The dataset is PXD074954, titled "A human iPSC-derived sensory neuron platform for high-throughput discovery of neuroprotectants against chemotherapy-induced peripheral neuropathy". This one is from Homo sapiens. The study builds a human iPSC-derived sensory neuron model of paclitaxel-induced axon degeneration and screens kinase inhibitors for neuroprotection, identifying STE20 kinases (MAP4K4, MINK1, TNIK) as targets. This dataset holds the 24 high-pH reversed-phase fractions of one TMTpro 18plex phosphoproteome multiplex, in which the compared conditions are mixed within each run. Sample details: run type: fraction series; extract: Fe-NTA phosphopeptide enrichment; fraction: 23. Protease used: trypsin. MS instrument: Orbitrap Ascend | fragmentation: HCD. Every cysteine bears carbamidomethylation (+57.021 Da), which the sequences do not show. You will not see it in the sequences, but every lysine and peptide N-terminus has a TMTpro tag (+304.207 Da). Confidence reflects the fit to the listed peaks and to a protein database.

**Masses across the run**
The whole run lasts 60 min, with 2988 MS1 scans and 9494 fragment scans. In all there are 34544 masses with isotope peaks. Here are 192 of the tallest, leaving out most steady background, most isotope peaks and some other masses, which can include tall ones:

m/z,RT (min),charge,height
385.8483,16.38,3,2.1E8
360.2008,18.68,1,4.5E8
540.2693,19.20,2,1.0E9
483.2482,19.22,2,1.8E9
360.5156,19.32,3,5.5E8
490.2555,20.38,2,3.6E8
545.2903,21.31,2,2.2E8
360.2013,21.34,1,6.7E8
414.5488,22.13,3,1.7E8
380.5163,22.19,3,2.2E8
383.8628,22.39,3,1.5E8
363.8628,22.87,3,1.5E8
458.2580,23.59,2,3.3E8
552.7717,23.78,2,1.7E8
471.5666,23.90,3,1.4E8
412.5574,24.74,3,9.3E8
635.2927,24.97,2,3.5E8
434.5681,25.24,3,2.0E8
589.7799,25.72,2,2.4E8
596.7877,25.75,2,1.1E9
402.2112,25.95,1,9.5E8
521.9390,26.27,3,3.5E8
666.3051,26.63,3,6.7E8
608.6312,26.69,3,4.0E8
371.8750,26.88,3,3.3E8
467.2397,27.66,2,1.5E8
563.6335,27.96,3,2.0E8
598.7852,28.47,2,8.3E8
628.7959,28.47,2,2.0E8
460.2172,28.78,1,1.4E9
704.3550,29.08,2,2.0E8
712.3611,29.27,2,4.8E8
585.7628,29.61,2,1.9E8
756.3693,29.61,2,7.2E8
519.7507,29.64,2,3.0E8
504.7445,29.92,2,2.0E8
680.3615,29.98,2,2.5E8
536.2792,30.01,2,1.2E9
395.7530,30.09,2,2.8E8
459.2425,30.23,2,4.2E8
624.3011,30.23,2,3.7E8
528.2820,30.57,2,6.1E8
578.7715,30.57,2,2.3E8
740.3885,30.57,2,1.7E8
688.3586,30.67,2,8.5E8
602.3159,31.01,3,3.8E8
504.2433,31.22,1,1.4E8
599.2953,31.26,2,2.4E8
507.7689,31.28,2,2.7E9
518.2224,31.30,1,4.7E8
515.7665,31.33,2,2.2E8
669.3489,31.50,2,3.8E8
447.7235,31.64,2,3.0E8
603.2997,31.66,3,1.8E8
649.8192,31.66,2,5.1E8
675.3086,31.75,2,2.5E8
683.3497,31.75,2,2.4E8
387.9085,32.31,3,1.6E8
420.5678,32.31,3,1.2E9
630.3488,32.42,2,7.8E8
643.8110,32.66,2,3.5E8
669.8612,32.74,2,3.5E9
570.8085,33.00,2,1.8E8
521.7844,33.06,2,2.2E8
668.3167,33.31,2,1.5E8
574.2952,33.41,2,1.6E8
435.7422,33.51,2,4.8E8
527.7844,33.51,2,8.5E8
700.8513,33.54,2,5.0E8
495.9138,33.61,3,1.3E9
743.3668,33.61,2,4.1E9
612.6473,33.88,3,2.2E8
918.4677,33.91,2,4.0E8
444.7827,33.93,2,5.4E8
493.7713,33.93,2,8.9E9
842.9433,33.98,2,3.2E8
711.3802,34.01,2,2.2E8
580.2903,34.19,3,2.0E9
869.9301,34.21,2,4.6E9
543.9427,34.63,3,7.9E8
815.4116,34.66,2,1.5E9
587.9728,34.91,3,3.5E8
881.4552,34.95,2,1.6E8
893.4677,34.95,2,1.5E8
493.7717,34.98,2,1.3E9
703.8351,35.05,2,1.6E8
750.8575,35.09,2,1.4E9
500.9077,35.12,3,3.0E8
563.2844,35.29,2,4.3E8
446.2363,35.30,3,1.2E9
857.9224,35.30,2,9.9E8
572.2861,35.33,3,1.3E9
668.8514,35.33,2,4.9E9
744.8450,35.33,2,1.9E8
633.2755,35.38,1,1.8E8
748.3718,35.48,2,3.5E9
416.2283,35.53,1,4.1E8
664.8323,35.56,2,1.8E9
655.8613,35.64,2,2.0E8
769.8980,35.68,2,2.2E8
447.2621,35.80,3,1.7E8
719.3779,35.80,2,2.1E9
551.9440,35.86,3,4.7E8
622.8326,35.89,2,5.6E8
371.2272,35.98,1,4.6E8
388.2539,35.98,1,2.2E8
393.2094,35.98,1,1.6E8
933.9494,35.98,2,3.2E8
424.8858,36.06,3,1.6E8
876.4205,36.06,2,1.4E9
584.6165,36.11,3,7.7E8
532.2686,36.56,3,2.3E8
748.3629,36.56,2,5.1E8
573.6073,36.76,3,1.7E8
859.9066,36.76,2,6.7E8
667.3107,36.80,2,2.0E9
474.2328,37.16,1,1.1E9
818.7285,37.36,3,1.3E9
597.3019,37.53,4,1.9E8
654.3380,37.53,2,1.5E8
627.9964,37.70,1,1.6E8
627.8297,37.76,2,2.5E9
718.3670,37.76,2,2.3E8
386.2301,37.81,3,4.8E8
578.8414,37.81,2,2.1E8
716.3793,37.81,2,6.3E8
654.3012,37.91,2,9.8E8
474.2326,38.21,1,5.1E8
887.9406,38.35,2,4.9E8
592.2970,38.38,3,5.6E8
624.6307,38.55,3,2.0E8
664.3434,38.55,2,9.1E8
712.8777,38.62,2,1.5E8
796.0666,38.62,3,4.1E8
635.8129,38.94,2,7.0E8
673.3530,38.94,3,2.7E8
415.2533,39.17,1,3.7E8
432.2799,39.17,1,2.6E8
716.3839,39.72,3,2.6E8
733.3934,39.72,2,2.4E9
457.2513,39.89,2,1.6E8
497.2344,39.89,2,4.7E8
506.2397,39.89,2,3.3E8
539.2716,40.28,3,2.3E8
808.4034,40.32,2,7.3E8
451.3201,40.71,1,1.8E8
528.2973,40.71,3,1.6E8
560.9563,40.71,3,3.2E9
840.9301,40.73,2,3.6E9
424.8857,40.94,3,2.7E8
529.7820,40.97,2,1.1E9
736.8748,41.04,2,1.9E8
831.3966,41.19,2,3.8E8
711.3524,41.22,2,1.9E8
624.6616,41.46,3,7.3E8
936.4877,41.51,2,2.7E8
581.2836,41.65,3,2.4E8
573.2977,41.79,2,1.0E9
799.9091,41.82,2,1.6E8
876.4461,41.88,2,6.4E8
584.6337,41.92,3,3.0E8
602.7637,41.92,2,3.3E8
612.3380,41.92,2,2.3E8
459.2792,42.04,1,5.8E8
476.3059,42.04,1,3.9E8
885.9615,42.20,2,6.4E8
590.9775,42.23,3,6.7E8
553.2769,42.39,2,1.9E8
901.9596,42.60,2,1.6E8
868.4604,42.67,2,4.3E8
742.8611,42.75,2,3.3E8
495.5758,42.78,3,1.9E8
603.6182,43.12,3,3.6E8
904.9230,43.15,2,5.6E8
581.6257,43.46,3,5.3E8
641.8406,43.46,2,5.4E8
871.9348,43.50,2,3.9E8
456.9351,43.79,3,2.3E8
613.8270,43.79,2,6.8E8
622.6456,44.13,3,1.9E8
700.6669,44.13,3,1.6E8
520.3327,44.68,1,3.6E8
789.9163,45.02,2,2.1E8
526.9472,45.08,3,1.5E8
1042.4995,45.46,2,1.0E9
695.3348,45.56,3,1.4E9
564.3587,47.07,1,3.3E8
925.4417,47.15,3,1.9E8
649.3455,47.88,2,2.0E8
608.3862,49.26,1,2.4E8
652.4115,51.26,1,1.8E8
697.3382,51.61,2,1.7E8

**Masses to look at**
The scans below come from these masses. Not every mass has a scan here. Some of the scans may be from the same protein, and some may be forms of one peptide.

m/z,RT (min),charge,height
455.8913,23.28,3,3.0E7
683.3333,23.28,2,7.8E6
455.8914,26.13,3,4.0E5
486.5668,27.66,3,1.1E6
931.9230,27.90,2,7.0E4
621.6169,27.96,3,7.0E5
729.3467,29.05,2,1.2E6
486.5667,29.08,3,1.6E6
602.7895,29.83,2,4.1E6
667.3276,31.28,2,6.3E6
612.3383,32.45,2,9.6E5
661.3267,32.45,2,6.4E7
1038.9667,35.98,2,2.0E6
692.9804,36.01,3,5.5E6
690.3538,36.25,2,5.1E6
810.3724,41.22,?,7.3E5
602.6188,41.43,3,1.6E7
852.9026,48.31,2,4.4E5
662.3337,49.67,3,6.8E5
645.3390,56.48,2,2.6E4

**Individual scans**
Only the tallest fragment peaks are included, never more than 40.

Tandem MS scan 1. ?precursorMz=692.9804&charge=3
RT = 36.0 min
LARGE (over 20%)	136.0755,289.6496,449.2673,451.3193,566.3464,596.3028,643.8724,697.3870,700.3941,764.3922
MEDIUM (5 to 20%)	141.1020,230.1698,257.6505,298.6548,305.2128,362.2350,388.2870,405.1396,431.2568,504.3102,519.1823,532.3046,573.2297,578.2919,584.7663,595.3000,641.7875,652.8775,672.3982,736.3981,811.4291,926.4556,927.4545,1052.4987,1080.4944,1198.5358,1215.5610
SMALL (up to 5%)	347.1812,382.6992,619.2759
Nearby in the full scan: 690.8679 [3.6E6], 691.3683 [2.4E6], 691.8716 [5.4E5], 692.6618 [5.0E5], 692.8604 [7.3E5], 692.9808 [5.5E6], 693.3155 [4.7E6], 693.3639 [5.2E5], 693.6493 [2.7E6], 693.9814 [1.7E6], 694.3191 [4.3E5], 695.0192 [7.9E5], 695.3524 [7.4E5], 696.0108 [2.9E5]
Possible identities:
#1 GSM[+15.9949]PAYS[+79.9663]GN[+0.9840]NMDK - 90%
Source protein: Plasma membrane ascorbate-dependent reductase CYBRD1 (CYBRD1, Q53TN4)
What each peak is: 136.0755 imm. Y; 305.2128 intact tag; 362.2350 b1; 431.2568 b2-H2O; 449.2673 b2; 451.3193 y1; 532.3046 b3-CH4SO; 566.3464 y2; 578.2919 b3-H2O; 596.3028 b3; 697.3870 y3; 700.3941 b5-CH4SO; 736.3981 a5; 764.3922 b5; 811.4291 y4; 926.4556 y5; 927.4545 b6; 1052.4987 y7-H3PO4; 1215.5610 y8-H3PO4

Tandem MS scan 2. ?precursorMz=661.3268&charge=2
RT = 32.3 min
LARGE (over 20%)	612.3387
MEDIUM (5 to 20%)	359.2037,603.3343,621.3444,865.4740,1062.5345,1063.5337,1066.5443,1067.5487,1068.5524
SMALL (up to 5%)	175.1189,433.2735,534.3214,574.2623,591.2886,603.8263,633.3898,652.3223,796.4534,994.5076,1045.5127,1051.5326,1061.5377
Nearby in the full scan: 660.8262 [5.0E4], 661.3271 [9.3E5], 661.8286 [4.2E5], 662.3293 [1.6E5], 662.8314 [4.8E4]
Possible identities:
#1 GATVYS[+79.9663]PSR - 99%
Source protein: Histone-lysine N-methyltransferase SETD5 (SETD5, Q9C0A6)
What each peak is: 175.1189 y1; 359.2037 y3; 433.2735 b2; 534.3214 b3; 591.2886 y5-H3PO4; 612.3387 precursor-H3PO4++; 633.3898 b4; 652.3223 precursor-H2O++; 796.4534 b5; 865.4740 b6-H3PO4

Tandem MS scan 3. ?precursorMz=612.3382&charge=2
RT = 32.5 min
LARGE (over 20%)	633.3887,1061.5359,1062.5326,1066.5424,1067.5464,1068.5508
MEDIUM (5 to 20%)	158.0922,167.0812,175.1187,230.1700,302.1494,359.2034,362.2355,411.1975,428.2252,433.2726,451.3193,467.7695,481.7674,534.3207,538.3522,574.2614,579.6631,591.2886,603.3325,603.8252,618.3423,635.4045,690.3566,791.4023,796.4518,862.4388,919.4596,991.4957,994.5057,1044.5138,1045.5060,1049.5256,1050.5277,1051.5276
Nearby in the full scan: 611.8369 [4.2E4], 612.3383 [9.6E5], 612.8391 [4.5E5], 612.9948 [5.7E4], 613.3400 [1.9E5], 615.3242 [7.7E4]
Compared with scan 2, the neutral mass is about 97.98 Da lighter. Shared peaks include scan 2's b2, b3, b4, b5, y1 and y3.
Possible identities:
#1 GATVYS[-18.0106]PSR - 85%
Source protein: Histone-lysine N-methyltransferase SETD5 (SETD5, Q9C0A6)
What each peak is: 158.0922 y1-NH3; 175.1187 y1; 359.2034 y3; 362.2355 b1; 411.1975 y4-NH3; 428.2252 y4; 433.2726 b2; 534.3207 b3; 574.2614 y5-NH3; 591.2886 y5; 603.3325 precursor-H2O++; 603.8252 precursor-NH3++; 633.3887 b4; 690.3566 y6; 791.4023 y7; 796.4518 b5; 862.4388 y8

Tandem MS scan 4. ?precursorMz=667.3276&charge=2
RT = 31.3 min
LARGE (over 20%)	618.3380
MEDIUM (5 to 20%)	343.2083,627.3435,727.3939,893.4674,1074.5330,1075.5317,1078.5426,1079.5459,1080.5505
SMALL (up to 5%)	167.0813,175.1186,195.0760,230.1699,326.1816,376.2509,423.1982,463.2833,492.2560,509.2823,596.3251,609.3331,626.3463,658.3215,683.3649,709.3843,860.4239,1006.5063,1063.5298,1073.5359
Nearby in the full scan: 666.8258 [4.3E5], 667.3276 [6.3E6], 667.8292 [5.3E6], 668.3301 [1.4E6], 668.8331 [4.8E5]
Possible identities:
#1 ASYTPS[+79.9663]PAR - 99%
Source protein: Splicing factor ESS-2 homolog (ESS2, Q96DF8)
What each peak is: 175.1186 y1; 326.1816 y3-NH3; 343.2083 y3; 376.2509 b1; 463.2833 b2; 509.2823 y5-H3PO4; 618.3380 precursor-H3PO4++; 626.3463 b3; 658.3215 precursor-H2O++; 709.3843 b4-H2O; 727.3939 b4; 860.4239 y8-H3PO4; 893.4674 b6-H3PO4

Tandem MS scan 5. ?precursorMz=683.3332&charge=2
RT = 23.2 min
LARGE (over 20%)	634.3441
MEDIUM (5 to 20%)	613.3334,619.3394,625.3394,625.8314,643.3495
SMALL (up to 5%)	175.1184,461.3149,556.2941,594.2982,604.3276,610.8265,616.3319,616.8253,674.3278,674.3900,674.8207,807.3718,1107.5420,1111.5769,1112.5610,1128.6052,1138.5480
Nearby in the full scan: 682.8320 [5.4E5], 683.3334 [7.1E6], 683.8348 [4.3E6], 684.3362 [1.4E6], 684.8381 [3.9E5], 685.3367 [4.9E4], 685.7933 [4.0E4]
Possible identities:
#1 RGSS[+79.9663]FQSGR - 55%
#2 RGS[+79.9663]SFQSGR - 35%
Localization is not certain.
Source protein: Exocyst complex component 2 (EXOC2, Q96KP1)
What each peak is for the first candidate: 175.1184 y1; 461.3149 b1; 594.2982 y5; 634.3441 precursor-H3PO4++; 674.3278 precursor-H2O++; 674.3900 b4-H3PO4; 674.8207 precursor-NH3++; 807.3718 y8-H3PO4

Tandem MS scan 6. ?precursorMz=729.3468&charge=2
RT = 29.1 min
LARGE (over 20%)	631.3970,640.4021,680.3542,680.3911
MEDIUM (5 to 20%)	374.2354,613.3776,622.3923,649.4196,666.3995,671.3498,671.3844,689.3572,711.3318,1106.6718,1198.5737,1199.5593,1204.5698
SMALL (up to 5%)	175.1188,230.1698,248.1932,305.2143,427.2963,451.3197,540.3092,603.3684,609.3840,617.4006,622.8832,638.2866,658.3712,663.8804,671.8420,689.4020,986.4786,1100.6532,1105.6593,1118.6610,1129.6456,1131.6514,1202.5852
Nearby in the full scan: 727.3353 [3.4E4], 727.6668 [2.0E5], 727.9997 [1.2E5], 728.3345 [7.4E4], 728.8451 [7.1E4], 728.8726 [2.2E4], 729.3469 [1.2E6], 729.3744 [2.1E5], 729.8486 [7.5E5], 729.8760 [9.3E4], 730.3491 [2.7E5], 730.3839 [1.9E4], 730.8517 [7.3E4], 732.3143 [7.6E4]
Possible identities:
#1 S[+79.9663]TTAHSWQR - 90%
Source protein: G patch domain-containing protein 8 (GPATCH8, Q9UKJ3)
What each peak is: 175.1188 y1; 305.2143 intact tag; 680.3542 precursor-H3PO4++; 986.4786 y8

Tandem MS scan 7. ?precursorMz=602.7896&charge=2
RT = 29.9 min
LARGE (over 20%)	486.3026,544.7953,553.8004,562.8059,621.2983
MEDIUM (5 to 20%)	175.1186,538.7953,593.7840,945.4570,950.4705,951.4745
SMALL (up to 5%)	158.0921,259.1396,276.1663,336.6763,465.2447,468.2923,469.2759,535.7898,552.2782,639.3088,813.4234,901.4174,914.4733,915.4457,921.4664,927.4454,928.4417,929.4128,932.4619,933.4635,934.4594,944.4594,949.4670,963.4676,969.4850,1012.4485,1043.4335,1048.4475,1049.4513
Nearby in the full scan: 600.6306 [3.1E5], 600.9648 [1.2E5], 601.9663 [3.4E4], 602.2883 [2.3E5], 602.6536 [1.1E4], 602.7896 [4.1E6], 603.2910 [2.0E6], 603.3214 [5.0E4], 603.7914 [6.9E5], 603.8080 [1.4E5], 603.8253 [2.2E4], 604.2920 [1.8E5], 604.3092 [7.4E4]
Possible identities:
#1 CSS[+79.9663]PLTR - 99%
Source protein: PHD finger protein 20-like protein 1 (PHF20L1, A8MW92)
What each peak is: 158.0921 y1-NH3; 175.1186 y1; 259.1396 y2-NH3; 276.1663 y2; 465.2447 b1; 468.2923 y4-H2O; 469.2759 y4-NH3; 486.3026 y4; 552.2782 b2; 553.8004 precursor-H3PO4++; 593.7840 precursor-H2O++; 621.2983 b3-H3PO4; 901.4174 a5; 929.4128 b5; 1012.4485 b6-H2O

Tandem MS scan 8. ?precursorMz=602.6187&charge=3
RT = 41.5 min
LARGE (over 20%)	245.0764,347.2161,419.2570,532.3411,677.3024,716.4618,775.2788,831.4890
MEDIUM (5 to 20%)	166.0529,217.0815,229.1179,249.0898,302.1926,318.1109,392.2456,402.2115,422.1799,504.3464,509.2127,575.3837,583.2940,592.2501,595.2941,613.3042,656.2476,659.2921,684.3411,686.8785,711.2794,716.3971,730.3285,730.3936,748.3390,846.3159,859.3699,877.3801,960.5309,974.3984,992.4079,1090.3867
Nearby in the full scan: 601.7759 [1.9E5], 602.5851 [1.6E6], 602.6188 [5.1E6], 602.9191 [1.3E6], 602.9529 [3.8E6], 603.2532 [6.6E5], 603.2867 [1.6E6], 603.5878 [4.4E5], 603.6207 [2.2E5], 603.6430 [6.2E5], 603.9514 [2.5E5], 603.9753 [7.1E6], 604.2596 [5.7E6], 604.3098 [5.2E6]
Possible identities:
#1 NLALDEAGQRST[+79.9663]M[+15.9949] - 70%
#2 NLALDEAGQRS[+79.9663]TM[+15.9949] - 30%
Localization is not certain.
Source protein: Plasma membrane ascorbate-dependent reductase CYBRD1 (CYBRD1, Q53TN4)
What each peak is for the first candidate: 166.0529 y1; 217.0815 internal-DE-CO; 229.1179 internal-LD; 245.0764 internal-DE; 249.0898 y2-H3PO4; 419.2570 b1; 504.3464 a2; 532.3411 b2; 575.3837 a3; 677.3024 y6-H3PO4; 686.8785 b10++; 711.2794 y6-CH4SO; 716.4618 b4; 730.3936 b11++; 748.3390 y7-H3PO4; 775.2788 y6; 831.4890 b5; 846.3159 y7; 877.3801 y8-H3PO4; 960.5309 b6; 992.4079 y9-H3PO4; 1090.3867 y9

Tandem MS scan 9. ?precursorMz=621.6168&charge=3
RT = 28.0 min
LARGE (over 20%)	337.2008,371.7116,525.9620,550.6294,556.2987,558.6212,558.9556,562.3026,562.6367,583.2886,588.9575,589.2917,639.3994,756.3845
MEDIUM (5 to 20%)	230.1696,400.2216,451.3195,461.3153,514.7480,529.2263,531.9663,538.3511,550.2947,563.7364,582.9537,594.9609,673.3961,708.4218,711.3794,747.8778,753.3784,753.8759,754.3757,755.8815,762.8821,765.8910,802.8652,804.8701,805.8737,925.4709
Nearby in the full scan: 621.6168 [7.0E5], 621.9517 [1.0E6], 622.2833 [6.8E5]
Possible identities:
#1 RPDS[+79.9663]GCS[+79.9663]TSK - 99%
Source protein: Delta-like protein 1 (DLL1, O00548)
What each peak is: 337.2008 b3++; 371.7116 b4-H3PO4++; 400.2216 b5-H3PO4++; 451.3195 y1; 461.3153 b1; 529.2263 b6++; 538.3511 y2; 563.7364 b7-H3PO4++; 588.9575 precursor-H3PO4+++; 589.2917 precursor-H3PO4+++ iso1; 639.3994 y3; 673.3961 b3; 708.4218 y4-H3PO4; 925.4709 y6-H3PO4

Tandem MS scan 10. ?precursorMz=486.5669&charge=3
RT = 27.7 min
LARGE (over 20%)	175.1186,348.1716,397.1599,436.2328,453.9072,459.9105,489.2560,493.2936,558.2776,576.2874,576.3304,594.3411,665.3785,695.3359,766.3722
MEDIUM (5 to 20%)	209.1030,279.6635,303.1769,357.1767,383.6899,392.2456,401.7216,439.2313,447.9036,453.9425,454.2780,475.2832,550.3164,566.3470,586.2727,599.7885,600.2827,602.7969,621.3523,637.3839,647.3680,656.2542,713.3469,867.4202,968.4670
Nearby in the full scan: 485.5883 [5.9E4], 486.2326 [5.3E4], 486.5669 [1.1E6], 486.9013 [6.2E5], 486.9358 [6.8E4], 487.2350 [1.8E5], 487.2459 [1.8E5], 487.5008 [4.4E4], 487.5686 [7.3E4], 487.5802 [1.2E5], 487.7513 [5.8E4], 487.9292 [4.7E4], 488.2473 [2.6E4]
Possible identities:
#1 STTAHS[+79.9663]WQR - 99%
Source protein: G patch domain-containing protein 8 (GPATCH8, Q9UKJ3)
What each peak is: 175.1186 y1; 209.1030 internal-AH; 303.1769 y2; 348.1716 y5-H3PO4++; 383.6899 y6-H3PO4++; 392.2456 b1; 397.1599 y5++; 401.7216 b5++; 436.2328 b6-H3PO4++; 453.9072 precursor-H3PO4+++; 475.2832 b2-H2O; 489.2560 y3; 493.2936 b2; 558.2776 y4-H3PO4; 566.3470 a3; 576.3304 b3-H2O; 594.3411 b3; 637.3839 a4; 647.3680 b4-H2O; 656.2542 y4; 665.3785 b4; 695.3359 y5-H3PO4; 766.3722 y6-H3PO4; 867.4202 y7-H3PO4; 968.4670 y8-H3PO4

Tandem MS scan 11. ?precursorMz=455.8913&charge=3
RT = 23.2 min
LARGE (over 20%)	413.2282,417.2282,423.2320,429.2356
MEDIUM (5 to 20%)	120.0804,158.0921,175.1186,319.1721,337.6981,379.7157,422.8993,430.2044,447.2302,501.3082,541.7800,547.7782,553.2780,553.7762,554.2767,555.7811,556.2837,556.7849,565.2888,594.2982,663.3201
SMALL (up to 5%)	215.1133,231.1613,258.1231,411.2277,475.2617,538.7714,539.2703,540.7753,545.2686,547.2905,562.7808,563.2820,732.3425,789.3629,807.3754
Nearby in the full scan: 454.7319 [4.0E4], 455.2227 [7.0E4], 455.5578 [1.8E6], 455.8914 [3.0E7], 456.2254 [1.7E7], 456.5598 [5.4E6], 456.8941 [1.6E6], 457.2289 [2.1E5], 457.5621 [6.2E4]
Possible identities:
#1 RGSS[+79.9663]FQSGR - 95%
#2 RGS[+79.9663]SFQSGR - 5%
Localization is not certain.
Source protein: Exocyst complex component 2 (EXOC2, Q96KP1)
What each peak is for the first candidate: 120.0804 imm. F; 158.0921 y1-NH3; 175.1186 y1; 215.1133 y2-NH3; 231.1613 b1++; 319.1721 y3; 337.6981 b4-H3PO4++; 411.2277 b5-H3PO4++; 423.2320 precursor-H3PO4+++; 430.2044 y4-NH3; 447.2302 y4; 475.2617 b6-H3PO4++; 501.3082 b2-NH3; 547.2905 b8-H3PO4++; 594.2982 y5; 663.3201 y6-H3PO4; 807.3754 y8-H3PO4

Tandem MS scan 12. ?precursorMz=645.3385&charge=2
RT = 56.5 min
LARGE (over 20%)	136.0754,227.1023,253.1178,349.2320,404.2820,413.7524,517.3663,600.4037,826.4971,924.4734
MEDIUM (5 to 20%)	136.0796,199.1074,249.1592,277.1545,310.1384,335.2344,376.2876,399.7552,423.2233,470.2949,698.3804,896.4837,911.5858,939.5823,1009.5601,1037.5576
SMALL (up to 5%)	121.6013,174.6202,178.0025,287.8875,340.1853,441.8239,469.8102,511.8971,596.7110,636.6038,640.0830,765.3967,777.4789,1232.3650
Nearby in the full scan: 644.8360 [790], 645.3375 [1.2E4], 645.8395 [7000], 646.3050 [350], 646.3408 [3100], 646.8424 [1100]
Possible identities:
#1 VLT[+79.9663]PELYA - 99%
Source protein: Creatine kinase B-type (CKB, P12277)
What each peak is: 136.0754 imm. Y; 199.1074 internal-PE-CO; 227.1023 internal-PE; 249.1592 internal-LY-CO; 253.1178 y2; 277.1545 internal-LY; 340.1853 internal-PEL; 376.2876 a1; 404.2820 b1; 517.3663 b2; 600.4037 b3-H3PO4; 698.3804 b3; 826.4971 b5-H3PO4; 896.4837 a5; 924.4734 b5; 939.5823 b6-H3PO4; 1009.5601 a6; 1037.5576 b6

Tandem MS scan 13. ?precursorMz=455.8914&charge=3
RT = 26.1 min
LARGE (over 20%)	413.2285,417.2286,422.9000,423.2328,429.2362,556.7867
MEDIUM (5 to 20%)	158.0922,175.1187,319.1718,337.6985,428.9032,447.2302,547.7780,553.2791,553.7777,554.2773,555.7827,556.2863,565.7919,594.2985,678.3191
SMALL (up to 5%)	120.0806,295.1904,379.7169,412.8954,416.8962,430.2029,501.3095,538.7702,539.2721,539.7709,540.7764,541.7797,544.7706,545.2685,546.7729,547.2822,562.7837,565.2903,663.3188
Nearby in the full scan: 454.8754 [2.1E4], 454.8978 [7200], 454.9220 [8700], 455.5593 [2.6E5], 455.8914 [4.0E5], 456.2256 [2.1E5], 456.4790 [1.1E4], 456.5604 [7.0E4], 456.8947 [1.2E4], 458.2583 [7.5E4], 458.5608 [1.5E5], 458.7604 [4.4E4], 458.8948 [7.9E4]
Same precursor as scan 11, but 3 min later. Recurring here: scan 11's y1, y3, y4 and y5.
Possible identities:
#1 RGSS[+79.9663]FQSGR - 80%
#2 RGS[+79.9663]SFQSGR - 15%
Localization is not certain.
Source protein: Exocyst complex component 2 (EXOC2, Q96KP1)
What each peak is for the first candidate: 120.0806 imm. F; 158.0922 y1-NH3; 175.1187 y1; 319.1718 y3; 337.6985 b4-H3PO4++; 423.2328 precursor-H3PO4+++; 430.2029 y4-NH3; 447.2302 y4; 501.3095 b2-NH3; 547.2822 b8-H3PO4++; 594.2985 y5; 663.3188 y6-H3PO4

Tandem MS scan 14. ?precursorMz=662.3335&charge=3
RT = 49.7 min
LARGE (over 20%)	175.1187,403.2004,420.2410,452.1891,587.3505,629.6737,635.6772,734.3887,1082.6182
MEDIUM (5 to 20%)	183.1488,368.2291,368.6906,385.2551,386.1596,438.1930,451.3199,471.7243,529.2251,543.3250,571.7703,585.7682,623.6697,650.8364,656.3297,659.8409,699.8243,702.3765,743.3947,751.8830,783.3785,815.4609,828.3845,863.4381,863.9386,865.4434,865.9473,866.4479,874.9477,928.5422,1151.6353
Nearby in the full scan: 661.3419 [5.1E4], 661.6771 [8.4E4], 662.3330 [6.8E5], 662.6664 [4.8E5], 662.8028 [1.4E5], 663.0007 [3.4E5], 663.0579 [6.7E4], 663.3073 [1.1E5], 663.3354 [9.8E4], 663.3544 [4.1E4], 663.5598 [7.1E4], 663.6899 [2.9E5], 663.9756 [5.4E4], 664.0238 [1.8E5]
Possible identities:
#1 DCRS[+79.9663]PGLLDTTPIR - 99%
Source protein: Structure-specific endonuclease subunit SLX4 (SLX4, Q8IY92)
What each peak is: 175.1187 y1; 368.2291 y3-NH3; 368.6906 b3++; 385.2551 y3; 403.2004 b4-H3PO4++; 420.2410 b1; 452.1891 b4++; 529.2251 b6++; 585.7682 b7++; 587.3505 y5; 629.6737 precursor-H3PO4+++; 650.8364 b9-H3PO4++; 656.3297 precursor-H2O+++; 699.8243 b9++; 702.3765 y6; 734.3887 y13-H3PO4++; 751.8830 b11-H3PO4++; 783.3785 y13++; 815.4609 y7; 928.5422 y8; 1082.6182 y10; 1151.6353 y11-H3PO4

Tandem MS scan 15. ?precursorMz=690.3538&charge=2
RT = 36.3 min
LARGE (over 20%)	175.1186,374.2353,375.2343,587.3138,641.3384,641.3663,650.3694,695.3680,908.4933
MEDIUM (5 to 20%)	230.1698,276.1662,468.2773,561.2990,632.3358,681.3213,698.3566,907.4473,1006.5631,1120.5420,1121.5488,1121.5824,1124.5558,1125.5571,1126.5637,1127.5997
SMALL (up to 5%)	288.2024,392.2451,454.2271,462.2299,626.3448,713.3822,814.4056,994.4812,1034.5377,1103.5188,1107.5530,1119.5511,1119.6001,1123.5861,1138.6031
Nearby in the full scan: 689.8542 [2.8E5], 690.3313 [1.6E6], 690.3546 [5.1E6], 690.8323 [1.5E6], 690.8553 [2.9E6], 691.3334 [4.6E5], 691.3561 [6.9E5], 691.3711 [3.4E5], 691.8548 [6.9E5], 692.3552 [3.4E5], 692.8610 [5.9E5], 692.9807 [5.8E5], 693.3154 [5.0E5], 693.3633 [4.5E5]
Possible identities:
#1 S[+79.9663]PLHVGETR - 99%
Source protein: Transcription intermediary factor 1-alpha (TRIM24, O15164)
What each peak is: 175.1186 y1; 276.1662 y2; 462.2299 y4; 561.2990 y5; 641.3663 precursor-H3PO4++; 698.3566 y6; 908.4933 y8; 1006.5631 b7-H3PO4

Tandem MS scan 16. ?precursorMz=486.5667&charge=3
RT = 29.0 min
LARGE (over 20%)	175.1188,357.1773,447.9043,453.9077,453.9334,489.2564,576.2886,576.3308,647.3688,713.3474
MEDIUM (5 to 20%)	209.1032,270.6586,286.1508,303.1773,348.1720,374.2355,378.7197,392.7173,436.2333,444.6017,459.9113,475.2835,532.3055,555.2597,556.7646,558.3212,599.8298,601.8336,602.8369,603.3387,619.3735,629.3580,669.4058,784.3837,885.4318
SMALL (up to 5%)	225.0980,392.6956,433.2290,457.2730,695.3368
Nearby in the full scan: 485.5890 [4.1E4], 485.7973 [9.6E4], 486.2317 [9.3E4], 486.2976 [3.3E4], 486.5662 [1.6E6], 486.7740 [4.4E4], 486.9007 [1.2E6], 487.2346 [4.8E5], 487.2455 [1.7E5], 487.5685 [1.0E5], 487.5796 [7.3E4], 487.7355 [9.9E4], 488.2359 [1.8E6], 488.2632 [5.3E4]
The same precursor as scan 10. A modification may sit on another residue here, which would move the fragments between the two sites. The peaks in common include scan 10's y1, y2 and y3.
Possible identities:
#1 S[+79.9663]TTAHSWQR - 85%
#2 ST[+79.9663]TAHSWQR - 15%
Localization is not certain.
Source protein: G patch domain-containing protein 8 (GPATCH8, Q9UKJ3)
What each peak is for the first candidate: 175.1188 y1; 209.1032 internal-AH; 225.0980 internal-HS; 286.1508 y2-NH3; 303.1773 y2; 348.1720 y5-H2O++; 357.1773 y5++; 392.6956 y6++; 392.7173 b5-H3PO4++; 436.2333 b6-H3PO4++; 453.9077 precursor-H3PO4+++; 475.2835 b2-H3PO4; 489.2564 y3; 576.2886 y4; 576.3308 b3-H3PO4; 647.3688 b4-H3PO4; 695.3368 y5-H2O; 713.3474 y5; 784.3837 y6; 885.4318 y7

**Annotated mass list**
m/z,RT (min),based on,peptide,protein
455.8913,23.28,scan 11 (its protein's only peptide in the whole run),RGSS[+79.9663]FQSGR (site uncertain),EXOC2 (rests on one peptide)
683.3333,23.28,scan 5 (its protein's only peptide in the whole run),RGSS[+79.9663]FQSGR (site uncertain),EXOC2 (rests on one peptide)
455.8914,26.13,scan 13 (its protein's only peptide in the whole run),RGSS[+79.9663]FQSGR (site uncertain),EXOC2 (rests on one peptide)
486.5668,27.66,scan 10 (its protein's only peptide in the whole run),STTAHS[+79.9663]WQR,GPATCH8 (rests on one peptide)
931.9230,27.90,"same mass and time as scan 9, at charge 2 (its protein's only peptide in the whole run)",RPDS[+79.9663]GCS[+79.9663]TSK,DLL1 (rests on one peptide)
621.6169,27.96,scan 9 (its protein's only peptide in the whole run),RPDS[+79.9663]GCS[+79.9663]TSK,DLL1 (rests on one peptide)
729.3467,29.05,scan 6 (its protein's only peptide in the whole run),S[+79.9663]TTAHSWQR,GPATCH8 (rests on one peptide)
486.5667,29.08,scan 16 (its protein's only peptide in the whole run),S[+79.9663]TTAHSWQR (site uncertain),GPATCH8 (rests on one peptide)
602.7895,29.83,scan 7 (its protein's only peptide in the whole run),CSS[+79.9663]PLTR,PHF20L1 (rests on one peptide)
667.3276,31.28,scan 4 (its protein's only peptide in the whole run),ASYTPS[+79.9663]PAR,ESS2 (rests on one peptide)
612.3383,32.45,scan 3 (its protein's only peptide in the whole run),GATVYS[-18.0106]PSR,SETD5 (rests on one peptide)
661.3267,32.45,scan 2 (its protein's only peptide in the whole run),GATVYS[+79.9663]PSR,SETD5 (rests on one peptide)
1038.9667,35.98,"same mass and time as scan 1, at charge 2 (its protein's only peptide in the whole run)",GSM[+15.9949]PAYS[+79.9663]GN[+0.9840]NMDK,CYBRD1 (rests on one peptide)
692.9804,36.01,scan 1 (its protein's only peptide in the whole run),GSM[+15.9949]PAYS[+79.9663]GN[+0.9840]NMDK,CYBRD1 (rests on one peptide)
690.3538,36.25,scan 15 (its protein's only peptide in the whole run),S[+79.9663]PLHVGETR,TRIM24 (rests on one peptide)
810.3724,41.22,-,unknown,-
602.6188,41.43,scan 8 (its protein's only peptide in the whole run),NLALDEAGQRST[+79.9663]M[+15.9949] (site uncertain),CYBRD1 (rests on one peptide)
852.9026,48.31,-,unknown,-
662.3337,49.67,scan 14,DCRS[+79.9663]PGLLDTTPIR,SLX4
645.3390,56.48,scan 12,VLT[+79.9663]PELYA,CKB

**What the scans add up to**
- Scans 1 and 8: 2 peptides of Plasma membrane ascorbate-dependent reductase CYBRD1 (CYBRD1, Q53TN4). These scans cover residues 247-259 and 274-286 of its 286 residues.